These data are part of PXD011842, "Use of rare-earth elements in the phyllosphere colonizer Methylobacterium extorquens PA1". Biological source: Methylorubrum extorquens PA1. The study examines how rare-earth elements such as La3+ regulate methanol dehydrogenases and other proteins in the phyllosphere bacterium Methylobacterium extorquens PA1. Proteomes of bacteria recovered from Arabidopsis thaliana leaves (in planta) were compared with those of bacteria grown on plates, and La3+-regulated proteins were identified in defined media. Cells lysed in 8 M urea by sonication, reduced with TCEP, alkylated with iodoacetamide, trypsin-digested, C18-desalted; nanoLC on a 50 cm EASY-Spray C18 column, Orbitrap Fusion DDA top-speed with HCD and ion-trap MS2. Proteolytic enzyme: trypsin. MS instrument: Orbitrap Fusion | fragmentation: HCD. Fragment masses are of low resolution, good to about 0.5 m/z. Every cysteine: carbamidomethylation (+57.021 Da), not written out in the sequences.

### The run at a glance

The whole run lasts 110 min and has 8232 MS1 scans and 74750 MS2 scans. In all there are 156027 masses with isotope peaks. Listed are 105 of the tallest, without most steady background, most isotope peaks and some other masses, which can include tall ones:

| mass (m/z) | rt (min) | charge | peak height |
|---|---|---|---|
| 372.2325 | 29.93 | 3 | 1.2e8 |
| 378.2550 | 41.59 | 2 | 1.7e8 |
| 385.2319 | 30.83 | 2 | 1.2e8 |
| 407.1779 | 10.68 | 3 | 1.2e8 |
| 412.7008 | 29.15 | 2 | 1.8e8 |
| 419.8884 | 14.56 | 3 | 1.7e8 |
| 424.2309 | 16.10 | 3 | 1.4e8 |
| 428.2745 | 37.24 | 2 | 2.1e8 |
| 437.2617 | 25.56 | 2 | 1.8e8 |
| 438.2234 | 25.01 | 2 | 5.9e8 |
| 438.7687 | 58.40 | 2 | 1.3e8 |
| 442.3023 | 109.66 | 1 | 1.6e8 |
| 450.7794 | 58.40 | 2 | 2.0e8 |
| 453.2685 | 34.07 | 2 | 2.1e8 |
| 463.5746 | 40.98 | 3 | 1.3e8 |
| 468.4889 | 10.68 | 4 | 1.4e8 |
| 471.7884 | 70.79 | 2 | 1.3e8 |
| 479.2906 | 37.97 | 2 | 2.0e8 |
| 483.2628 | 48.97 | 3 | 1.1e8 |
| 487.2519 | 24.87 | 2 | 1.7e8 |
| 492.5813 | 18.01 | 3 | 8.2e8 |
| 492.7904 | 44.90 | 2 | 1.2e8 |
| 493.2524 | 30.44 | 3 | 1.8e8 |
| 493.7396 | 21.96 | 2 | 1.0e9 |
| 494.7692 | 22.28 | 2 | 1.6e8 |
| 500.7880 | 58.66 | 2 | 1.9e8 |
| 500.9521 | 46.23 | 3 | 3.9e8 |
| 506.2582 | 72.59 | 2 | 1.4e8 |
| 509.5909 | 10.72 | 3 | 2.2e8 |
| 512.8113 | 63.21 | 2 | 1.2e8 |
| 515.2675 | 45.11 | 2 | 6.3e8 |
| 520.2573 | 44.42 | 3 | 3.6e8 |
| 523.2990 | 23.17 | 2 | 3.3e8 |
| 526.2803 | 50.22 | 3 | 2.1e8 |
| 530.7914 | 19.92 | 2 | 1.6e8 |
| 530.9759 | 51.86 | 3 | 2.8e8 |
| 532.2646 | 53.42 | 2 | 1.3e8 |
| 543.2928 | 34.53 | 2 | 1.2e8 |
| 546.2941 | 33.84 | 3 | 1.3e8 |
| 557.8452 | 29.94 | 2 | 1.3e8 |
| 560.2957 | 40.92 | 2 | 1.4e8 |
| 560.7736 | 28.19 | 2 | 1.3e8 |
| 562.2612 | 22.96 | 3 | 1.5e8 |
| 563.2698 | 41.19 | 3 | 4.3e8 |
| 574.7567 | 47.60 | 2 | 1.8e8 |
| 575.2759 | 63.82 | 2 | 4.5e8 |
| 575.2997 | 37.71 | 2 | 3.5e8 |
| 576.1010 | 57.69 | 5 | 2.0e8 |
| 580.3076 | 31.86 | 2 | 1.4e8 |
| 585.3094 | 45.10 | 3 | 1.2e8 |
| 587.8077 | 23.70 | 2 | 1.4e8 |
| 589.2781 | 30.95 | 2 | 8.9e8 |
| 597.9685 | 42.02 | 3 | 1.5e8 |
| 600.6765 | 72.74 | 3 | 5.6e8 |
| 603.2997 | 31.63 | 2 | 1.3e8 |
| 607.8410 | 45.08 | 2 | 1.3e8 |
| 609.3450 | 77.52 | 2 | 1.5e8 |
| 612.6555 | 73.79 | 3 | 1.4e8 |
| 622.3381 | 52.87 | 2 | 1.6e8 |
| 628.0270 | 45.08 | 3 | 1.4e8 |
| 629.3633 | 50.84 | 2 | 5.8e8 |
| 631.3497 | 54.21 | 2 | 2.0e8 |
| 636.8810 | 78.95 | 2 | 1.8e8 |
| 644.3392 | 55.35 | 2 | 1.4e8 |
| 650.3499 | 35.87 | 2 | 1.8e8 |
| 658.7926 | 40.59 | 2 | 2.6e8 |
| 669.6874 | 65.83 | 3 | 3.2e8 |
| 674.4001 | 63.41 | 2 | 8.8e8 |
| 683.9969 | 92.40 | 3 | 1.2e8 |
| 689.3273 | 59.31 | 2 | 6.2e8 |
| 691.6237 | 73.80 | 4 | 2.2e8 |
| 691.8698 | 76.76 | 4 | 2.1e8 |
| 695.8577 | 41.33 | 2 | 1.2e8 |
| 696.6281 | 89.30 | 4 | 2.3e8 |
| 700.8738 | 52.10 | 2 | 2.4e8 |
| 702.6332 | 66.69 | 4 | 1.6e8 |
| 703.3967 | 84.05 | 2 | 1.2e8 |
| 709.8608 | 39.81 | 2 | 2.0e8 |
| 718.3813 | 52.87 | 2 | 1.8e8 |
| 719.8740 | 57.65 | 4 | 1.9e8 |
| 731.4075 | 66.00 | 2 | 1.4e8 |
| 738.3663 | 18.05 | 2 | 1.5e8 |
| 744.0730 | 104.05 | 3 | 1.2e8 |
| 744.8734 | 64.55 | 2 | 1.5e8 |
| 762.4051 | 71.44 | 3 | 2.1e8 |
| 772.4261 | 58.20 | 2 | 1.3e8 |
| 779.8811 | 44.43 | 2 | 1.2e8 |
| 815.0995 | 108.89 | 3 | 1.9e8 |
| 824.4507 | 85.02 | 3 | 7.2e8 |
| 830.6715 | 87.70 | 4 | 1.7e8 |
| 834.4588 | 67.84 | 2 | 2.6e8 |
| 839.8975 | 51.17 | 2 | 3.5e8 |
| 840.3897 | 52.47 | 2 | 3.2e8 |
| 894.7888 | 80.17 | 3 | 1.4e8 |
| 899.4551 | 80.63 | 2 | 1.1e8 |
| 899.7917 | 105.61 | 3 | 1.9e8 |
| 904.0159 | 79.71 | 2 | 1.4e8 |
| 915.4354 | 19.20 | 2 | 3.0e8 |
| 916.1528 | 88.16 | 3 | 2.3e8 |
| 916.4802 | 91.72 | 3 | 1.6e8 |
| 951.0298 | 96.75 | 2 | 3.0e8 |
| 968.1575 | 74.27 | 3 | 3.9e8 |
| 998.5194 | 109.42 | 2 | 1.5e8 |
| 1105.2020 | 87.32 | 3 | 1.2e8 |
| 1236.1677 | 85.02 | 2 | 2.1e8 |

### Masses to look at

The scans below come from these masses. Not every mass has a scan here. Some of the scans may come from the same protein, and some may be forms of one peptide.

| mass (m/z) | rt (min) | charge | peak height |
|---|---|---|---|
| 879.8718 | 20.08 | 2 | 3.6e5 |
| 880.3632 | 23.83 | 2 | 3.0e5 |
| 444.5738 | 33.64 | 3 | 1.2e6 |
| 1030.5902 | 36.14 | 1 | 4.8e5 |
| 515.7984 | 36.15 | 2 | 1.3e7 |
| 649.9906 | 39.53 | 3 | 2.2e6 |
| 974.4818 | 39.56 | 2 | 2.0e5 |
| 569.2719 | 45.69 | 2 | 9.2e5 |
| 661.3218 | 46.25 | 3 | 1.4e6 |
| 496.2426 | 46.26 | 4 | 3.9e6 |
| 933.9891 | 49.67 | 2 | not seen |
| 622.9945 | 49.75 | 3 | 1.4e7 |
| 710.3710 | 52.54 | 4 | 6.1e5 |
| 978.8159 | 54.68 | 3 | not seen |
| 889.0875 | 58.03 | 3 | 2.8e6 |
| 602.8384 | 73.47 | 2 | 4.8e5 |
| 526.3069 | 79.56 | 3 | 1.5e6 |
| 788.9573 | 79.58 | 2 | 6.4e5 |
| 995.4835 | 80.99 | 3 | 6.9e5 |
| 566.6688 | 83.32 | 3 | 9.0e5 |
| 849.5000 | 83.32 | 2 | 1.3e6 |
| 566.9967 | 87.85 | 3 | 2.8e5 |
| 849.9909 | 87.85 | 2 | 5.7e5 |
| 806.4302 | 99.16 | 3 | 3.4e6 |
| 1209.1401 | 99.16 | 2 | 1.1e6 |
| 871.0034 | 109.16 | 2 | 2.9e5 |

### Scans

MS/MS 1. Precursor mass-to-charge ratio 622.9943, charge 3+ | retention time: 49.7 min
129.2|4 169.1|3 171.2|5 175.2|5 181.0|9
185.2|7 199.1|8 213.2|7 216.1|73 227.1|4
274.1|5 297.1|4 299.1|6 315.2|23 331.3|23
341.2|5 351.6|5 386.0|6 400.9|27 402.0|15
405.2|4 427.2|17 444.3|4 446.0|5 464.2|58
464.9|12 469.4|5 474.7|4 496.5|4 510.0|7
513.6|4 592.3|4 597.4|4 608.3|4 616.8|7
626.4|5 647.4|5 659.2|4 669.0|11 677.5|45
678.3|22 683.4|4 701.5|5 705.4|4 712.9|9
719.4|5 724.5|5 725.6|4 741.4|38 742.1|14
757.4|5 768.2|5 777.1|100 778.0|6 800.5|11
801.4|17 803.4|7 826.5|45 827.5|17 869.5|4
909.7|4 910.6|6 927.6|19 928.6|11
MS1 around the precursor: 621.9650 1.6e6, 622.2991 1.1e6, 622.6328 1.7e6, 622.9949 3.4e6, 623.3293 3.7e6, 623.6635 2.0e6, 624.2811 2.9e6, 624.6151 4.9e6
Identified fragments: y1+ = 175.2; b2-NH3+ = 199.1; b2+ = 216.1; b3+ = 315.2; y2+ = 331.3; y8++ = 464.2; y5-H2O+ = 626.4; y12++ = 677.5; y6-H2O+ = 683.4; y6+ = 701.5; y13++ = 712.9; y14++ = 741.4; y15++ = 777.1; y16++ = 826.5; y8+ = 927.6; y8+ isotope = 928.6
ID: SQVAGAPTIDPEGVVDRR
Chance of being right: 99%
Alternative assignments: none found
From: 3-oxoacyl-[acyl-carrier-protein] synthase 1 (BK022_06490, A0A1S1P8F4, Methylorubrum extorquens)

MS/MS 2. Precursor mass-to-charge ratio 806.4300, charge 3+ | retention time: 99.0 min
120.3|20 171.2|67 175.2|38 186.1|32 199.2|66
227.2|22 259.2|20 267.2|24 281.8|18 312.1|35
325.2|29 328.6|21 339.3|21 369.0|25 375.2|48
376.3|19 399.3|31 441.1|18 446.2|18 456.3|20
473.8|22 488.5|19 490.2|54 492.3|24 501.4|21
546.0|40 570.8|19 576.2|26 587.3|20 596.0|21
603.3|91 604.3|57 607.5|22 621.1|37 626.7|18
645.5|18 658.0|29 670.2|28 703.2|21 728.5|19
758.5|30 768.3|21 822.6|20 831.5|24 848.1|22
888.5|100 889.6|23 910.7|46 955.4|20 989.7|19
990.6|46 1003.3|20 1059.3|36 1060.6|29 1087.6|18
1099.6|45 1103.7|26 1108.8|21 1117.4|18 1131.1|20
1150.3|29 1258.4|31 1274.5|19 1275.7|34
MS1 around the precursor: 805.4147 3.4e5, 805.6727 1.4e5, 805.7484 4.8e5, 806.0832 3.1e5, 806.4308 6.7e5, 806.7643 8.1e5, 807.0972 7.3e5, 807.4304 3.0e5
Identified fragments: a2+ = 171.2; y1+ = 175.2; b2+ = 199.2; b3+ = 312.1; y3+ = 375.2; b4+ = 399.3; b5+ = 456.3; y4+ = 490.2; b6+ = 587.3; y5+ = 603.3; b14++ = 658.0; y7+ = 831.5; y8+ = 888.5; y8+ isotope = 889.6; y10+ = 1103.7; y12+ = 1274.5
ID: VVISGMGIVSSIGNNTGEVLDSLR
Chance of being right: 99%
Alternative assignments: none found
From: 3-oxoacyl-[acyl-carrier-protein] synthase 1 (BK022_06490, A0A1S1P8F4, Methylorubrum extorquens)

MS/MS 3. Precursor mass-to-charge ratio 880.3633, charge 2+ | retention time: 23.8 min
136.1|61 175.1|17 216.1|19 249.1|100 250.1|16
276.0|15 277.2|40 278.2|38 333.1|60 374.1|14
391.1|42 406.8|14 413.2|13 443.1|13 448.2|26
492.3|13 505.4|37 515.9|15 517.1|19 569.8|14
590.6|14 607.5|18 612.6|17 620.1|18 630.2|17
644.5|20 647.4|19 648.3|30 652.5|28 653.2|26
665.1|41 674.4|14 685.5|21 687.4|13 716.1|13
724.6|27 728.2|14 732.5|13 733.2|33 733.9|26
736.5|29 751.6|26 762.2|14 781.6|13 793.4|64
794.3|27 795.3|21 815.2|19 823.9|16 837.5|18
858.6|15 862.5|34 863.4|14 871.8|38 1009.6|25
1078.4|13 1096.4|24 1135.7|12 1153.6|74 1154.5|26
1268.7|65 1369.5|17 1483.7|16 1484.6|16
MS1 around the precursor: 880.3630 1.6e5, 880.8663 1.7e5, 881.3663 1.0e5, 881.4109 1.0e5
Identified fragments: immonium Y = 136.1; y1+ = 175.1; a2+ = 249.1; y2+ = 276.0; b2+ = 277.2; y3+ = 333.1; b3-NH3+ = 374.1; b3+ = 391.1; y4+ = 448.2; b4+ = 492.3; y5+ = 505.4; b5+ = 607.5; b6-NH3+ or y6-H2O+ = 647.4; y6+ = 665.1; y14++ = 685.5; y7+ = 736.5; b7+ = 751.6; y8+ = 793.4; y8+ isotope = 794.3; y16++ = 823.9; b8-H2O+ = 862.5; b8-H2O+ isotope = 863.4; parent-H2O++ = 871.8; y10+ = 1009.6; y11+ = 1096.4; y12+ = 1153.6; y12+ isotope = 1154.5; y13+ = 1268.7; y14+ = 1369.5; y15+ = 1483.7; b15+ = 1484.6
ID: IYNTDGSESGACGN(deam)GTR
Chance of being right: 98%
Alternative assignments: none found
From: Diaminopimelate epimerase (dapF, A9W6A5, Methylorubrum extorquens)

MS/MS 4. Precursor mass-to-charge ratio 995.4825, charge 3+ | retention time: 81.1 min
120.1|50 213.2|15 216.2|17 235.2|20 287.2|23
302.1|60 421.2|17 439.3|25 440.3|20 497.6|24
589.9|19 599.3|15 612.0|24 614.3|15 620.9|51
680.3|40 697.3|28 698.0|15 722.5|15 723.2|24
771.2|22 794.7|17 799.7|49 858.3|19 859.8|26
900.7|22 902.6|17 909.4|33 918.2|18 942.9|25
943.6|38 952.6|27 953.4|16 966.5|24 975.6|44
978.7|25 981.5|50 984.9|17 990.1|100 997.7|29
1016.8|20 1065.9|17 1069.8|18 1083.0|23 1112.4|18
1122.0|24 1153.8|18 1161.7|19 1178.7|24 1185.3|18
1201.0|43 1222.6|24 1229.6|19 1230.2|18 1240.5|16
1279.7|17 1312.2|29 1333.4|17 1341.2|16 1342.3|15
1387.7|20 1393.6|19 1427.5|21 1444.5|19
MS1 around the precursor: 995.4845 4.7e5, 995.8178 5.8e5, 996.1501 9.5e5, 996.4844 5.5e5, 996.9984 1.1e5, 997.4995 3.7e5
Identified fragments: -
ID: none found

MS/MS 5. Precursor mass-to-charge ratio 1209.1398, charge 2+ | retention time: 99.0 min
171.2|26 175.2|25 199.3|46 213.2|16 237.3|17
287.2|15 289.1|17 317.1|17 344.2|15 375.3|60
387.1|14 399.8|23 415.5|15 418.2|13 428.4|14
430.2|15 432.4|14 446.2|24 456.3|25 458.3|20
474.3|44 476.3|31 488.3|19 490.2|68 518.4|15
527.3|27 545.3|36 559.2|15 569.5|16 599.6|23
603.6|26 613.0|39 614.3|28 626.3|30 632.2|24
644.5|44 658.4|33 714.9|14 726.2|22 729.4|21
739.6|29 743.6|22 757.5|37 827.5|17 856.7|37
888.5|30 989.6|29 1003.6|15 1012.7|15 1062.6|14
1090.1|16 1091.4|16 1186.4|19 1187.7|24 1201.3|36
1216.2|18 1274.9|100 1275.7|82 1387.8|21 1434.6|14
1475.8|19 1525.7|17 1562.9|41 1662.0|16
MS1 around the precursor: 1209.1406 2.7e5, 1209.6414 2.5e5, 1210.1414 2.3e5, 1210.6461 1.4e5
The same neutral mass as scan 2, at another charge and at about the same time. Shared peaks include that scan's b2+, b5+, y1+, y3+, y4+, y5+, y8+ and y12+.
Identified fragments: a2+ = 171.2; y1+ = 175.2; b2+ = 199.3; y3+ = 375.3; a5+ = 428.4; b5+ = 456.3; y4+ = 490.2; b6-H2O+ = 569.5; y5+ = 603.6; b7-H2O+ = 626.3; b7+ = 644.5; b8-H2O+ = 739.6; b8+ = 757.5; b9+ = 856.7; y8+ = 888.5; y9+ = 989.6; b11-H2O+ = 1012.7; y12+ = 1274.9; y12+ isotope = 1275.7; y13+ = 1387.8
ID: VVISGMGIVSSIGNNTGEVLDSLR
Chance of being right: 99%
Alternative assignments: none found
From: 3-oxoacyl-[acyl-carrier-protein] synthase 1 (BK022_06490, A0A1S1P8F4, Methylorubrum extorquens)

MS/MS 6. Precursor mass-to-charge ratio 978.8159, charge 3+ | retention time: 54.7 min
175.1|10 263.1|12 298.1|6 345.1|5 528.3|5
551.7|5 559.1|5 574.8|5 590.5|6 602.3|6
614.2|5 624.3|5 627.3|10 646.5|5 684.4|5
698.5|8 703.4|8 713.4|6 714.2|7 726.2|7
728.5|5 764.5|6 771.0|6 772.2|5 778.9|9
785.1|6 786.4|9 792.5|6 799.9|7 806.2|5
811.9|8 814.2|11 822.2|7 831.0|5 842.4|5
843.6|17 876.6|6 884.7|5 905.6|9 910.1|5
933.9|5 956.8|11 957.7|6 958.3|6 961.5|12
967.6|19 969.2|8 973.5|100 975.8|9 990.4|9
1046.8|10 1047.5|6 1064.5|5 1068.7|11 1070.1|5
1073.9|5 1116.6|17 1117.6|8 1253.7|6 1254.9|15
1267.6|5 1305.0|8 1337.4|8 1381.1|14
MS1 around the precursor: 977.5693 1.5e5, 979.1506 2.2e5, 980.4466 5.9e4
Identified fragments: y1+ = 175.1; b11++ = 574.8; y11++ = 627.3; y12++ = 684.4; b6+ = 703.4; y7+ = 786.4; y15++ = 814.2; y8+ = 843.6; b17++ = 910.1; b18++ or b9+ = 990.4; b19++ = 1046.8; y10+ = 1116.6; y10+ isotope = 1117.6; y11+ = 1253.7; y23++ = 1254.9; b24++ = 1267.6; y24++ = 1305.0; b26++ = 1381.1
ID: IRGVNYSISSACATSNHCIGNAAEIIR
Chance of being right: 99%
Alternative assignments: none found
From: 3-oxoacyl-[acyl-carrier-protein] synthase 1 (BK022_06490, A0A1S1P8F4, Methylorubrum extorquens)

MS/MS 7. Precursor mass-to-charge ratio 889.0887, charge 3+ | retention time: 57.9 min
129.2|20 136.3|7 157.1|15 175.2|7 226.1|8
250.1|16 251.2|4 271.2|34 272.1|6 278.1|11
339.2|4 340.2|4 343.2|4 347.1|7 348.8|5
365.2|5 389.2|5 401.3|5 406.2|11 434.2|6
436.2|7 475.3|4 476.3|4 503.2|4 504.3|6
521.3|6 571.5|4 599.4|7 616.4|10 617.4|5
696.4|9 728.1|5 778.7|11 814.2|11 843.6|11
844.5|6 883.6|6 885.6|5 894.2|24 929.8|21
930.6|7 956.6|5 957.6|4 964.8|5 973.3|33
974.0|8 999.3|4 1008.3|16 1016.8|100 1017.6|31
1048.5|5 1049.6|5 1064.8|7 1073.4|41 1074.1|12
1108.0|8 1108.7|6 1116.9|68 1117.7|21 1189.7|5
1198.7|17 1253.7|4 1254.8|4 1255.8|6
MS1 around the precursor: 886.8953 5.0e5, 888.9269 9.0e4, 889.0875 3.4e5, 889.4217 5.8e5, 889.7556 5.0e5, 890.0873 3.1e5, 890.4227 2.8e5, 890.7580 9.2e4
Compared with scan 6, this peptide measures about 269.18 Da lighter. Recurring here: that scan's y1+, y8+, y11+ and y15++. Moved by the same mass: scan 6's b6+ to 434.2 (b4+ here).
Identified fragments: a2+ = 129.2; b2+ = 157.1; y1+ = 175.2; b3+ = 271.2; y3+ = 401.3; a4+ = 406.2; b4+ = 434.2; b5-H2O+ = 503.2; b5-NH3+ = 504.3; b5+ = 521.3; b6-H2O+ = 616.4; y13++ = 728.1; y14++ = 778.7; y15++ = 814.2; y8+ = 843.6; y8+ isotope = 844.5; y16++ = 894.2; y17++ = 929.8; y9+ = 956.6; y18++ = 973.3; y19++ = 1016.8; y20++ = 1073.4; y21-H2O++ or y21-NH3++ = 1108.0; y21++ = 1116.9; y11+ = 1253.7; y11+ isotope = 1254.8
ID: GVNYSISSACATSNHCIGNAAEIIR
Chance of being right: 99%
Alternative assignments: none found
From: 3-oxoacyl-[acyl-carrier-protein] synthase 1 (BK022_06490, A0A1S1P8F4, Methylorubrum extorquens)

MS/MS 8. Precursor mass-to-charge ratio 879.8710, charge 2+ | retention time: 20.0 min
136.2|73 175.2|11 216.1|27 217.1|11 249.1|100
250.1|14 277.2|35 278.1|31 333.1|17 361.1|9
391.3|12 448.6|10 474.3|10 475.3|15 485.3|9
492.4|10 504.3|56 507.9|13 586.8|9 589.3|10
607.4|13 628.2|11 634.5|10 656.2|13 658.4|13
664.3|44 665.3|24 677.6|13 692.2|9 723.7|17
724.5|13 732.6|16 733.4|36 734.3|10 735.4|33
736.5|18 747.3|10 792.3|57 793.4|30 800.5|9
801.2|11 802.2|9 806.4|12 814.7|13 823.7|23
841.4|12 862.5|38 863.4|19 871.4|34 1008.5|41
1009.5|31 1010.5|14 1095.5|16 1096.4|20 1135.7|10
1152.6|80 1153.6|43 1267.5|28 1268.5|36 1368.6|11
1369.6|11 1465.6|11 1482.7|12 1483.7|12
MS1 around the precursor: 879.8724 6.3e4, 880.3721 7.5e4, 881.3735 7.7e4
Compared with scan 3, the neutral mass is about 0.98 Da lighter. Shared peaks include that scan's b2+, b3+, b4+, b5+, y1+ and y3+.
Identified fragments: immonium Y = 136.2; y1+ = 175.2; a2+ = 249.1; b2+ = 277.2; y3+ = 333.1; b3+ = 391.3; b4-H2O+ = 474.3; b4-NH3+ = 475.3; b4+ = 492.4; y5+ = 504.3; b5-H2O+ = 589.3; b5+ = 607.4; y13++ = 634.5; y6+ or b6+ = 664.3; b7-H2O+ = 733.4; y7+ = 735.4; y7+ isotope = 736.5; y8+ = 792.3; y8+ isotope = 793.4; y10+ = 1008.5; y10+ isotope = 1009.5; y11+ or b11+ = 1095.5; y12+ = 1152.6; y12+ isotope = 1153.6; y13+ = 1267.5; y14+ = 1368.6; y14+ isotope = 1369.6; b15-H2O+ or y15-NH3+ = 1465.6; y15+ = 1482.7
ID: IYNTDGSESGACGNGTR
Chance of being right: 99%
Alternative assignments: none found
From: Diaminopimelate epimerase (dapF, A9W6A5, Methylorubrum extorquens)

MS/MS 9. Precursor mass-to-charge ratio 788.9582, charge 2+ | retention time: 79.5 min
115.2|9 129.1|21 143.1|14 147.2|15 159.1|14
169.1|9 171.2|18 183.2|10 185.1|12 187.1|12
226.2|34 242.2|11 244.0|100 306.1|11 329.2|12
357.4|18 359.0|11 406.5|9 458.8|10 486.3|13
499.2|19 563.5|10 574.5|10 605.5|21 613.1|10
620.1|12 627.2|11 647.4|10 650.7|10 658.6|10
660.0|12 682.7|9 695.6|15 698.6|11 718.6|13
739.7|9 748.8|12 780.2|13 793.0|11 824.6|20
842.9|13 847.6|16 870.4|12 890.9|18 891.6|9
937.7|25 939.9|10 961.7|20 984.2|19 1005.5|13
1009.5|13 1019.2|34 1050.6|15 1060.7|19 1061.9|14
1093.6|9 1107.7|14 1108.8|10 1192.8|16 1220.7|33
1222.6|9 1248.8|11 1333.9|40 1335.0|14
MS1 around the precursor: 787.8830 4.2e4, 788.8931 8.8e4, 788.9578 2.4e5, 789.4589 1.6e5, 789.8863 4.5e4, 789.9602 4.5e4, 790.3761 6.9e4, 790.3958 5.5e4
Identified fragments: a2+ = 115.2; y1-H2O+ = 129.1; b2+ = 143.1; y1+ = 147.2; y2-H2O+ = 226.2; y2+ = 244.0; b4+ = 329.2; y3+ = 357.4; b6-H2O+ = 499.2; y13++ = 682.7; parent-H2O++ = 780.2; b9+ = 824.6; y8+ = 890.9; b10+ = 937.7; y9+ = 961.7; b11+ = 1050.6; y10+ = 1060.7; y10+ isotope = 1061.9; b12+ = 1107.7; b12+ isotope = 1108.8; b13+ = 1220.7; y12+ = 1248.8; b14+ = 1333.9; b14+ isotope = 1335.0
ID: AAADSTVAHLLGIIPK
Chance of being right: 99%
Alternative assignments: none found
From: Sodium:dicarboxylate symporter (DAACS family) (dctA, A0A2N9ASK7, Methylorubrum extorquens)

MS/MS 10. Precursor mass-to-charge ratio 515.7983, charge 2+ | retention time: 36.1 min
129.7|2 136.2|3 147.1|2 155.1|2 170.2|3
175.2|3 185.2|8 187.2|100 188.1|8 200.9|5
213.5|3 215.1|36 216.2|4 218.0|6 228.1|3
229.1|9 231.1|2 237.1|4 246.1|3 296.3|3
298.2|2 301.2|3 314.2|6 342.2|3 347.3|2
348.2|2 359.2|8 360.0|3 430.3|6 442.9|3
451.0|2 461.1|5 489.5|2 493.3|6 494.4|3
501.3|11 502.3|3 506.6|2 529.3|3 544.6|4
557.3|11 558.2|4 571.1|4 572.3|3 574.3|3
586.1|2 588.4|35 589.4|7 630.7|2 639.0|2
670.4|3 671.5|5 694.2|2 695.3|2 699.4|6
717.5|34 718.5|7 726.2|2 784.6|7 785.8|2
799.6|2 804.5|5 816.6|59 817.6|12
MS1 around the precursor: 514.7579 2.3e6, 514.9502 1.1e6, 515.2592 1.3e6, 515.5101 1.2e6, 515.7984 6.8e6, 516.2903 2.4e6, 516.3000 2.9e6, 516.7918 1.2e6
Identified fragments: y1+ = 175.2; a2+ = 187.2; b2+ = 215.1; y2-H2O+ = 228.1; y2-NH3+ = 229.1; y2+ = 246.1; b3+ = 314.2; y3-NH3+ = 342.2; y3+ = 359.2; y3+ isotope = 360.0; y4+ = 430.3; y5+ = 501.3; y6+ = 588.4; y6+ isotope = 589.4; y7-H2O+ = 699.4; y7+ = 717.5; y7+ isotope = 718.5; y8+ = 816.6; y8+ isotope = 817.6
ID: TIVESAAIAR
Chance of being right: 99%
Alternative assignments: none found
From: 3-oxoacyl-[acyl-carrier-protein] synthase 1 (BK022_06490, A0A1S1P8F4, Methylorubrum extorquens)

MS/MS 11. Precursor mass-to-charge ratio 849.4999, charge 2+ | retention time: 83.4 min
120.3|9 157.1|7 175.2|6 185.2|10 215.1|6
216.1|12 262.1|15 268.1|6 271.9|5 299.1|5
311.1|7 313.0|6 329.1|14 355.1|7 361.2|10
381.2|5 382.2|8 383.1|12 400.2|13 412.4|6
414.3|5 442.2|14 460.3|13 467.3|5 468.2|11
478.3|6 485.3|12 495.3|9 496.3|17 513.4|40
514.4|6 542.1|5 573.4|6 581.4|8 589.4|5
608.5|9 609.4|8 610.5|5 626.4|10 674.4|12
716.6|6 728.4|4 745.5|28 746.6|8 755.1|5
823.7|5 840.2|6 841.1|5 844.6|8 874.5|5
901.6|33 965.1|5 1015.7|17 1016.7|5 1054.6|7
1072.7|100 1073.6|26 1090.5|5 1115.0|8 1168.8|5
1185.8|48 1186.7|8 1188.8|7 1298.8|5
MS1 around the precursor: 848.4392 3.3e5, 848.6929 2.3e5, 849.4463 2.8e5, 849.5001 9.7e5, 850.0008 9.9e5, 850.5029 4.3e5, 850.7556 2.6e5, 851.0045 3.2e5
Identified fragments: y1+ = 175.2; b2+ = 185.2; y2+ = 262.1; b3-H2O+ = 268.1; y3+ = 361.2; b4-H2O+ = 382.2; b4-NH3+ = 383.1; b4+ = 400.2; y4+ = 460.3; a5+ = 485.3; b5-H2O+ = 495.3; b5-NH3+ = 496.3; b5+ = 513.4; b5+ isotope = 514.4; y5+ = 573.4; b6-H2O+ = 608.5; b6+ = 626.4; y6+ = 674.4; y7-NH3+ = 728.4; y7+ = 745.5; y7+ isotope = 746.6; y8+ = 844.6; y9+ = 901.6; y10+ = 1015.7; y10+ isotope = 1016.7; y11-H2O+ = 1054.6; y11+ = 1072.7; y11+ isotope = 1073.6; y12+ = 1185.8; y12+ isotope = 1186.7; y13+ = 1298.8
ID: ALTNLIGNGVATIVVSR
Chance of being right: 99%
Alternative assignments: none found
From: Sodium:dicarboxylate symporter (DAACS family) (dctA, A0A2N9ASK7, Methylorubrum extorquens)

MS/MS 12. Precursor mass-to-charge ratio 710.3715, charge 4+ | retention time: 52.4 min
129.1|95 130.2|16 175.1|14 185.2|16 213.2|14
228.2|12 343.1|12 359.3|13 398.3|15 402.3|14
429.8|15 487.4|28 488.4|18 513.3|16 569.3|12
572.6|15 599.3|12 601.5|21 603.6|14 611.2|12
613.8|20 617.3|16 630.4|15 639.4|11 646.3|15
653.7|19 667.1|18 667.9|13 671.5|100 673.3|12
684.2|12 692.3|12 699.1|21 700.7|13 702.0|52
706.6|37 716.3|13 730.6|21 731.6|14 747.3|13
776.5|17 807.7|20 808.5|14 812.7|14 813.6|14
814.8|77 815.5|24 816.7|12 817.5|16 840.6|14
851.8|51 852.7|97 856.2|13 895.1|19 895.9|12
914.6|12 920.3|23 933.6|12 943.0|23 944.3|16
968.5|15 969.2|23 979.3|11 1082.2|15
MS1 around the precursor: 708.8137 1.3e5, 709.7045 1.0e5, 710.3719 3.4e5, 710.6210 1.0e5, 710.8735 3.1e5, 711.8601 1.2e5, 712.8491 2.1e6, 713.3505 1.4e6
Identified fragments: a2+ = 129.1; y1+ = 175.1; y3+ = 359.3; b4+ = 398.3; y8++ = 487.4; b5+ = 513.3; y5+ = 601.5; y12++ = 671.5; b13++ = 699.1; y6+ = 730.6; y22+++ = 814.8; y7-H2O+ = 840.6; y16++ = 851.8; y17++ = 920.3; b18++ = 933.6; y18++ = 968.5; y20++ = 1082.2
ID: GVKIDYINPHATSTPVGDDKEIEAIR
Chance of being right: 99%
Alternative assignments: none found
From: 3-oxoacyl-[acyl-carrier-protein] synthase 1 (BK022_06490, A0A1S1P8F4, Methylorubrum extorquens)

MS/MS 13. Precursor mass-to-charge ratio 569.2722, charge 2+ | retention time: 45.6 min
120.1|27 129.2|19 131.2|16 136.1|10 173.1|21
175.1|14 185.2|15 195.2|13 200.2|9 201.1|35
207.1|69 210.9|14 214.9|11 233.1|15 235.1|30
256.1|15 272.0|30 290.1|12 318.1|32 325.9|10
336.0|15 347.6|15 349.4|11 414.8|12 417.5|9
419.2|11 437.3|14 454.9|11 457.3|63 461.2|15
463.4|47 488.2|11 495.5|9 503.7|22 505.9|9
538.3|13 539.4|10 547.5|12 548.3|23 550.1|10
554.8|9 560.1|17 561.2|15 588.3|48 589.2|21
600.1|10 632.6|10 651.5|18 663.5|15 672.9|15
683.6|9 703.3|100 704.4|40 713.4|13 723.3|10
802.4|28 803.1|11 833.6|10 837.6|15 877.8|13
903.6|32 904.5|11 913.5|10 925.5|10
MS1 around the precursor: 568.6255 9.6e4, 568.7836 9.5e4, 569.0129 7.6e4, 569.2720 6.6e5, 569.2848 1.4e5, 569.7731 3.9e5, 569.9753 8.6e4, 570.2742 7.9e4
Identified fragments: immonium F = 120.1; y1+ = 175.1; a2+ = 207.1; b2+ = 235.1; b3-H2O+ = 318.1; b3+ = 336.0; y4+ = 457.3; y5+ = 588.3; y5+ isotope = 589.2; y6+ = 703.3; y6+ isotope = 704.4; y7+ = 802.4; y8+ = 903.6; y8+ isotope = 904.5
ID: SFTVDMGQPR
Chance of being right: 99%
Alternative assignments: none found
From: Diaminopimelate epimerase (dapF, A9W6A5, Methylorubrum extorquens)

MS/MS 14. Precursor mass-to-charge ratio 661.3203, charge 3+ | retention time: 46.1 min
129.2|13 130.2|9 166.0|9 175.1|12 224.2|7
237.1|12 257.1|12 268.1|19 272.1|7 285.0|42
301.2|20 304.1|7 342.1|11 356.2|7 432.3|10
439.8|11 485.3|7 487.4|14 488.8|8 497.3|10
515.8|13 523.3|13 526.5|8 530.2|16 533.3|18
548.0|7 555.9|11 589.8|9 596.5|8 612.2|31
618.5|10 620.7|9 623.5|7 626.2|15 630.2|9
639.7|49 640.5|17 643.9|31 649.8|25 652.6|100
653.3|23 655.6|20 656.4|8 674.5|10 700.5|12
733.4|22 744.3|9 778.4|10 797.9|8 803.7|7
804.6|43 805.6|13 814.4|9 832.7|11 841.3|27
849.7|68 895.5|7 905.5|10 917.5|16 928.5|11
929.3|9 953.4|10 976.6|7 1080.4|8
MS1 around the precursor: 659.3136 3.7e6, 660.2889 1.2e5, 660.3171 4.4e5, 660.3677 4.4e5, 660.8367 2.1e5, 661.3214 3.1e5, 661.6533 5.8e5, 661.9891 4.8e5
Identified fragments: y1+ = 175.1; a2+ = 257.1; b2+ = 285.0; b3+ = 342.1; b10+++ = 356.2; y4+ = 487.4; b10++ = 533.3; y15+++ = 548.0; b11++ = 589.8; parent-H2O+++ = 655.6; y6+ = 733.4; y7+ = 804.6; y7+ isotope = 805.6; b8+ = 814.4; y16++ = 849.7; b17-H2O++ = 895.5; y8+ = 917.5; b9+ = 928.5
ID: FHGGGTAWNHIAMDQAIR
Chance of being right: 99%
Alternative assignments: none found
From: 3-oxoacyl-[acyl-carrier-protein] synthase 1 (BK022_06490, A0A1S1P8F4, Methylorubrum extorquens)

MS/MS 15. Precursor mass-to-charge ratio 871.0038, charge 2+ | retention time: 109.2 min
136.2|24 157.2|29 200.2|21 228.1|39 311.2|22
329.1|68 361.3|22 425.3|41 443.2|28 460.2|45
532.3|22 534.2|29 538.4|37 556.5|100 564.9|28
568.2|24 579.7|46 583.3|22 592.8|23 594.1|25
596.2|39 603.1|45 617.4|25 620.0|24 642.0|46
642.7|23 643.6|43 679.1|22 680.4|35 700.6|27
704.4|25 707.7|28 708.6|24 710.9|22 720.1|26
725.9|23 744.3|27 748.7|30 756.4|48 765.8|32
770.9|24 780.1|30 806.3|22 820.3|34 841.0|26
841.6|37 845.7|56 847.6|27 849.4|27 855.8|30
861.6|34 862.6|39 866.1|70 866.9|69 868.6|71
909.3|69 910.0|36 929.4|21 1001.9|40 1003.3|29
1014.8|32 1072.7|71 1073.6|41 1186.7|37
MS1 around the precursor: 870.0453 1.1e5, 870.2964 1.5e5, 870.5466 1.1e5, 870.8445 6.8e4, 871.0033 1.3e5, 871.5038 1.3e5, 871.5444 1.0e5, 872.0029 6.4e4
Against scan 11, the neutral mass is about 43.01 Da heavier. Recurring here: scan 11's y3+, y4+ and y11+. Moved by the same mass: that scan's b2+ to 228.1.
Identified fragments: a2+ = 200.2; b2+ = 228.1; b3-H2O+ = 311.2; b3+ = 329.1; y3+ = 361.3; b4+ or y4-NH3+ = 443.2; y4+ = 460.2; parent-H2O++ = 861.6; y11+ = 1072.7; y11+ isotope = 1073.6
ID: (carb)-ALTNLIGNGVATIVVSR
Chance of being right: 90%
Alternative assignments: none found
From: Sodium:dicarboxylate symporter (DAACS family) (dctA, A0A2N9ASK7, Methylorubrum extorquens)

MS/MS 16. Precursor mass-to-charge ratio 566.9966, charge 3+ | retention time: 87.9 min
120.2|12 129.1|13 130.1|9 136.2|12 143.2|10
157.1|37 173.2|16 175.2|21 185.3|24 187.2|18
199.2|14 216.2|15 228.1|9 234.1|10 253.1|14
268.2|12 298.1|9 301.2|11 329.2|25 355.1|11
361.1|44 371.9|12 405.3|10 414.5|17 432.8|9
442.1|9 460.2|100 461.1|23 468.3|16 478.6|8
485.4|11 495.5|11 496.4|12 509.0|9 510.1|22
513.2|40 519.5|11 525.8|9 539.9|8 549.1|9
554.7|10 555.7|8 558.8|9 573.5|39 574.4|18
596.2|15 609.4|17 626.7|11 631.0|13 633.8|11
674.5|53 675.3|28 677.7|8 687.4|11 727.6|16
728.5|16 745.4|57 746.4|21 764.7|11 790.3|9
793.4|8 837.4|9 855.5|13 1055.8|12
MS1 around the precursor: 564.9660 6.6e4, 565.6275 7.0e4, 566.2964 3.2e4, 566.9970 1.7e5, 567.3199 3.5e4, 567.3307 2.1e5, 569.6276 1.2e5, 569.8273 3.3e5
Compared with scan 11, this peptide measures about 0.98 Da heavier. Recurring here: scan 11's b2+, y1+, y3+, y4+, y5+, y6+ and y7+.
Identified fragments: a2+ or y1-H2O+ = 157.1; y1+ = 175.2; b2+ = 185.3; b3-H2O+ = 268.2; y3+ = 361.1; y4+ = 460.2; y4+ isotope = 461.1; b5-NH3+ = 496.4; y10++ = 509.0; b5+ or b11++ = 513.2; y5+ = 573.5; y5+ isotope = 574.4; b6-NH3+ = 609.4; y6+ = 674.5; y6+ isotope = 675.3; y7-H2O+ = 727.6; y7+ = 745.4; y7+ isotope = 746.4; b9+ = 855.5
ID: ALTNLIGN(deam)GVATIVVSR
Chance of being right: 95%
Alternative assignments: none found
From: Sodium:dicarboxylate symporter (DAACS family) (dctA, A0A2N9ASK7, Methylorubrum extorquens)

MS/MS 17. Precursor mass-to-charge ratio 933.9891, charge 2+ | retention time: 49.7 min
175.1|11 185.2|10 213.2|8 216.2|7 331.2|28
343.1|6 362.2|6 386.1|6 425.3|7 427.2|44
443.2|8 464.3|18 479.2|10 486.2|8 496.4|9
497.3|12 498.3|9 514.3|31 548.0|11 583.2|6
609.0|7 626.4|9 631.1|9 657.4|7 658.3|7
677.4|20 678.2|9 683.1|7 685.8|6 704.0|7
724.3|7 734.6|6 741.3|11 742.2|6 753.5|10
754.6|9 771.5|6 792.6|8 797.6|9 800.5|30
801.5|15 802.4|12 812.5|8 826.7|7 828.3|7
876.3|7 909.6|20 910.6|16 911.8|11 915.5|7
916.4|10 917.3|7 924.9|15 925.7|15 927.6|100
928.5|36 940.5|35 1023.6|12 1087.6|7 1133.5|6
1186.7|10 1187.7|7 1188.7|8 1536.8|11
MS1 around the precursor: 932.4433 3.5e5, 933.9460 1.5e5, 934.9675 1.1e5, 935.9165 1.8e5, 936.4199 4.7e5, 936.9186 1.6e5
Same neutral mass as scan 1, at another charge and at about the same time. The peaks in common include scan 1's b2+, y1+, y2+, y8+, y12++ and y16++.
Identified fragments: y1+ = 175.1; b2+ = 216.2; y2+ = 331.2; b4+ = 386.1; b5-H2O+ = 425.3; b5+ = 443.2; a6+ = 486.2; b6-NH3+ = 497.3; b6+ = 514.3; a7+ = 583.2; y5-H2O+ = 626.4; y12++ = 677.4; y13-H2O++ = 704.0; y7-H2O+ = 812.5; y16++ = 826.7; y8-H2O+ = 909.6; parent-H2O++ = 924.9; y8+ = 927.6; y8+ isotope = 928.5; b10+ = 940.5; b16+ = 1536.8
ID: SQVAGAPTIDPEGVVDRR
Chance of being right: 90%
Alternative assignments: none found
From: 3-oxoacyl-[acyl-carrier-protein] synthase 1 (BK022_06490, A0A1S1P8F4, Methylorubrum extorquens)

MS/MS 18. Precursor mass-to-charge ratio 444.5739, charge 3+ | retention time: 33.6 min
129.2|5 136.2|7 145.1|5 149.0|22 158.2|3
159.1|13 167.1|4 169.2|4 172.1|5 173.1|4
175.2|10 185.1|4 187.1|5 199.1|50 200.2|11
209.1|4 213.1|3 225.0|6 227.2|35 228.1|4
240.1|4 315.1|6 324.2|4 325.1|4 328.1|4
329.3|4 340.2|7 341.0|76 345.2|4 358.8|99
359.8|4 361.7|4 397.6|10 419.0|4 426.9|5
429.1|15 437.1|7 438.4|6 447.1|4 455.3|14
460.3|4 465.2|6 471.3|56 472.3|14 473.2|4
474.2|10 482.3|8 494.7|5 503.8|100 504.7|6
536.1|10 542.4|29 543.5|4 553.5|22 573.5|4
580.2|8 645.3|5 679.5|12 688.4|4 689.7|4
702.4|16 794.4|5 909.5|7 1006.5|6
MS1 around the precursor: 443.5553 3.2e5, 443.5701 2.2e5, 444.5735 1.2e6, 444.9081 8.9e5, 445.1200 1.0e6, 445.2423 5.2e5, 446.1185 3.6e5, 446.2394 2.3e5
Identified fragments: y1+ = 175.2; a2+ = 199.1; b2+ = 227.2; y6++ = 340.2; y7++ = 397.6; y8++ = 455.3; y4+ = 471.3; y4+ isotope = 472.3; y9++ = 503.8; y5+ = 542.4; y5+ isotope = 543.5; y10++ = 553.5; y6+ = 679.5; y7+ = 794.4; y8+ = 909.5; y9+ = 1006.5
ID: LLVPDDHAPQAR
Chance of being right: 99%
Alternative assignments: none found
From: DUF2007 domain-containing protein (BK022_16490, A0A1S1P5D1, Methylorubrum extorquens)

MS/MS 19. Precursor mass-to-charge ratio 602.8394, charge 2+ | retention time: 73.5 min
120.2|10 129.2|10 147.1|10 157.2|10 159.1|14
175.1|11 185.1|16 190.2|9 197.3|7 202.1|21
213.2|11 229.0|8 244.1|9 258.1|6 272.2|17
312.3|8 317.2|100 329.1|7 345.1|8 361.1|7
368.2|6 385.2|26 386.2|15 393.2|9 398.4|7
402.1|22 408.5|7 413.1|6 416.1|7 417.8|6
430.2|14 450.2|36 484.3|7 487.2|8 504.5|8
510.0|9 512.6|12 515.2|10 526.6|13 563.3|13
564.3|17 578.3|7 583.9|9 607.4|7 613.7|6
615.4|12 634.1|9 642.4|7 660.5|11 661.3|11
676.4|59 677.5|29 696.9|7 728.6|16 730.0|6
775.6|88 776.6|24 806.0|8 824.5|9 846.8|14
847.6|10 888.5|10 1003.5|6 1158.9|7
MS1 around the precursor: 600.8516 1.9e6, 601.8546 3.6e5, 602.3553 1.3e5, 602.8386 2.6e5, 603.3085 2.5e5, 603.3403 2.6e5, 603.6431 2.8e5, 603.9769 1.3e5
Identified fragments: immonium F = 120.2; y1-H2O+ = 157.2; y1+ = 175.1; b2-NH3+ = 185.1; b2+ = 202.1; b3+ = 317.2; y3+ = 393.2; a4+ = 402.1; b4-NH3+ = 413.1; b4+ = 430.2; y4+ = 450.2; y5+ = 563.3; b6+ = 642.4; y6+ = 676.4; y6+ isotope = 677.5; y7+ = 775.6; y7+ isotope = 776.6; y8+ = 888.5; y9+ = 1003.5
ID: SNDIVLIGFAR
Chance of being right: 99%
Alternative assignments: none found
From: DUF2007 domain-containing protein (BK022_16490, A0A1S1P5D1, Methylorubrum extorquens)

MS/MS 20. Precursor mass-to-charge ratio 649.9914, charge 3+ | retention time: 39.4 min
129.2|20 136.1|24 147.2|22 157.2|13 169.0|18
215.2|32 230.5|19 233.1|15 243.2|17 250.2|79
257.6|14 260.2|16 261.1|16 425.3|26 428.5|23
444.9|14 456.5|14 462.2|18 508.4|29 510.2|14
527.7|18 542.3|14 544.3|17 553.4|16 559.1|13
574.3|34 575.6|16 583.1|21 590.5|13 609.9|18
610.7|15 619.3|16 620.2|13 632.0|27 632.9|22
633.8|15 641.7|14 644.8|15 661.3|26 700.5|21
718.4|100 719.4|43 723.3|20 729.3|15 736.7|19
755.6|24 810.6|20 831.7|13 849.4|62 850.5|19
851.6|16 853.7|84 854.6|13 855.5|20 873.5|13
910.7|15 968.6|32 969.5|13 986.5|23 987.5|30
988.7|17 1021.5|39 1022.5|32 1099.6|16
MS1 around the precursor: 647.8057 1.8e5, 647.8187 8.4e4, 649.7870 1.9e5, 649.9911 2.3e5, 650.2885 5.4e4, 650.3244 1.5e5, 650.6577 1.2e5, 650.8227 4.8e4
Identified fragments: a2+ = 215.2; b2+ = 243.2; y9++ = 425.3; b5-NH3+ = 542.3; y6+ = 574.3; y7+ = 661.3; y8+ = 718.4; y8+ isotope = 719.4; y9+ = 849.4; y9+ isotope = 850.5; y17++ = 853.7; b8-H2O+ = 855.5; b8+ = 873.5; b9+ = 986.5; b10+ = 1099.6
ID: EISNDRTGIIMGSGGPSTR
Chance of being right: 99%
Alternative assignments: none found
From: 3-oxoacyl-[acyl-carrier-protein] synthase 1 (BK022_06490, A0A1S1P8F4, Methylorubrum extorquens)

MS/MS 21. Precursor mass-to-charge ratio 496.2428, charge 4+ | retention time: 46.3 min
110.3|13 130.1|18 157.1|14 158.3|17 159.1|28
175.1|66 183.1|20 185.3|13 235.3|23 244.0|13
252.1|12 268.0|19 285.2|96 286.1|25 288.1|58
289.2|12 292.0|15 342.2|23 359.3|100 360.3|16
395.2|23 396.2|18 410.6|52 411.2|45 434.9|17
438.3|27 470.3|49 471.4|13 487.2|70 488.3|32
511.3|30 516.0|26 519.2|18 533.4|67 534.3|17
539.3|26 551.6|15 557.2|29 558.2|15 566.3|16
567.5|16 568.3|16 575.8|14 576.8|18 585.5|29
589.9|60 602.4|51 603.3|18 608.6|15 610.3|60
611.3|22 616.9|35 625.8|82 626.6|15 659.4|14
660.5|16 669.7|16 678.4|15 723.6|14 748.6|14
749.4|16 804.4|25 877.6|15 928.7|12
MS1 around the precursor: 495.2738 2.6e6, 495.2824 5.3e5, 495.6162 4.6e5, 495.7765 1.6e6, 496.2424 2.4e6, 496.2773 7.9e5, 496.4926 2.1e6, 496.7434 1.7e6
The same neutral mass as scan 14, at another charge and at about the same time. Recurring here: that scan's b2+, b3+, b10++, b11++, y1+, y4+ and y7+.
Identified fragments: immonium H = 110.3; y1-H2O+ = 157.1; immonium W = 159.1; y1+ = 175.1; b2+ = 285.2; y2+ = 288.1; b3+ = 342.2; y3+ = 359.3; y3+ isotope = 360.3; b5-H2O+ = 438.3; y4+ = 487.2; b10++ = 533.4; b6-H2O+ = 539.3; b6+ = 557.2; b11++ = 589.9; y5+ = 602.4; y5+ isotope = 603.3; b7-H2O+ = 610.3; b7-H2O+ isotope = 611.3; b14++ = 748.6; y7+ = 804.4
ID: FHGGGTAWNHIAMDQAIR
Chance of being right: 99%
Alternative assignments: none found
From: 3-oxoacyl-[acyl-carrier-protein] synthase 1 (BK022_06490, A0A1S1P8F4, Methylorubrum extorquens)

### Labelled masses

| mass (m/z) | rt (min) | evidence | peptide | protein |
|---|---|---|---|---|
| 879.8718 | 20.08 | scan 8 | IYNTDGSESGACGNGTR | dapF |
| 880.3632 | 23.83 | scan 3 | IYNTDGSESGACGN(deam)GTR | dapF |
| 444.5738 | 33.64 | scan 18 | LLVPDDHAPQAR | DUF2007 domain-containing protein (A0A1S1P5D1) |
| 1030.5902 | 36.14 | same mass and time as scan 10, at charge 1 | TIVESAAIAR | 3-oxoacyl-[acyl-carrier-protein] synthase 1 (A0A1S1P8F4) |
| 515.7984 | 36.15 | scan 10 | TIVESAAIAR | 3-oxoacyl-[acyl-carrier-protein] synthase 1 (A0A1S1P8F4) |
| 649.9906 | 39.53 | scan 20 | EISNDRTGIIMGSGGPSTR | 3-oxoacyl-[acyl-carrier-protein] synthase 1 (A0A1S1P8F4) |
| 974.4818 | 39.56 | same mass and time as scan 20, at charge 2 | EISNDRTGIIMGSGGPSTR | 3-oxoacyl-[acyl-carrier-protein] synthase 1 (A0A1S1P8F4) |
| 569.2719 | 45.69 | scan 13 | SFTVDMGQPR | dapF |
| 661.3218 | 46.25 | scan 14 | FHGGGTAWNHIAMDQAIR | 3-oxoacyl-[acyl-carrier-protein] synthase 1 (A0A1S1P8F4) |
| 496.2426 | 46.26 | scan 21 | FHGGGTAWNHIAMDQAIR | 3-oxoacyl-[acyl-carrier-protein] synthase 1 (A0A1S1P8F4) |
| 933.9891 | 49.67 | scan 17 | SQVAGAPTIDPEGVVDRR | 3-oxoacyl-[acyl-carrier-protein] synthase 1 (A0A1S1P8F4) |
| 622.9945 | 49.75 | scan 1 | SQVAGAPTIDPEGVVDRR | 3-oxoacyl-[acyl-carrier-protein] synthase 1 (A0A1S1P8F4) |
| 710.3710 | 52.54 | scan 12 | GVKIDYINPHATSTPVGDDKEIEAIR | 3-oxoacyl-[acyl-carrier-protein] synthase 1 (A0A1S1P8F4) |
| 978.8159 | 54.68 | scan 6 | IRGVNYSISSACATSNHCIGNAAEIIR | 3-oxoacyl-[acyl-carrier-protein] synthase 1 (A0A1S1P8F4) |
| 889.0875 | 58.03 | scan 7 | GVNYSISSACATSNHCIGNAAEIIR | 3-oxoacyl-[acyl-carrier-protein] synthase 1 (A0A1S1P8F4) |
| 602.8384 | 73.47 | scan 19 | SNDIVLIGFAR | DUF2007 domain-containing protein (A0A1S1P5D1) |
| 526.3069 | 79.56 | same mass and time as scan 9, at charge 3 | AAADSTVAHLLGIIPK | dctA |
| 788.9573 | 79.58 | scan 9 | AAADSTVAHLLGIIPK | dctA |
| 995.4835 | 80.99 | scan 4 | not assigned | - |
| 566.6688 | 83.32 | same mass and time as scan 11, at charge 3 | ALTNLIGNGVATIVVSR | dctA |
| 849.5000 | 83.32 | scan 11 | ALTNLIGNGVATIVVSR | dctA |
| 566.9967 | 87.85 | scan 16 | ALTNLIGN(deam)GVATIVVSR | dctA |
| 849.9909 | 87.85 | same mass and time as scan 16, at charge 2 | ALTNLIGN(deam)GVATIVVSR | dctA |
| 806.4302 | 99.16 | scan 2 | VVISGMGIVSSIGNNTGEVLDSLR | 3-oxoacyl-[acyl-carrier-protein] synthase 1 (A0A1S1P8F4) |
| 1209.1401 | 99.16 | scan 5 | VVISGMGIVSSIGNNTGEVLDSLR | 3-oxoacyl-[acyl-carrier-protein] synthase 1 (A0A1S1P8F4) |
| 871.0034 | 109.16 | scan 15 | (carb)-ALTNLIGNGVATIVVSR | dctA |

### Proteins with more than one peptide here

- Scans 1, 2, 5, 6, 7, 10, 12, 14, 17, 20 and 21: 8 peptides of 3-oxoacyl-[acyl-carrier-protein] synthase 1 (BK022_06490, A0A1S1P8F4, Methylorubrum extorquens). These scans cover residues 4-27, 46-63, 67-84, 92-120, 150-176 and 288-313 of its 408 residues.
- Scans 3, 8 and 13: 2 peptides of Diaminopimelate epimerase (dapF, A9W6A5, Methylorubrum extorquens). These scans cover residues 67-83 and 122-131 of its 296 residues.
- Scans 9, 11, 15 and 16: 2 peptides of Sodium:dicarboxylate symporter (DAACS family) (dctA, A0A2N9ASK7, Methylorubrum extorquens). These scans cover residues 140-155 and 402-418 of its 465 residues.
- Scans 18 and 19: 2 peptides of DUF2007 domain-containing protein (BK022_16490, A0A1S1P5D1, Methylorubrum extorquens). These scans cover residues 7-17 and 48-59 of its 75 residues.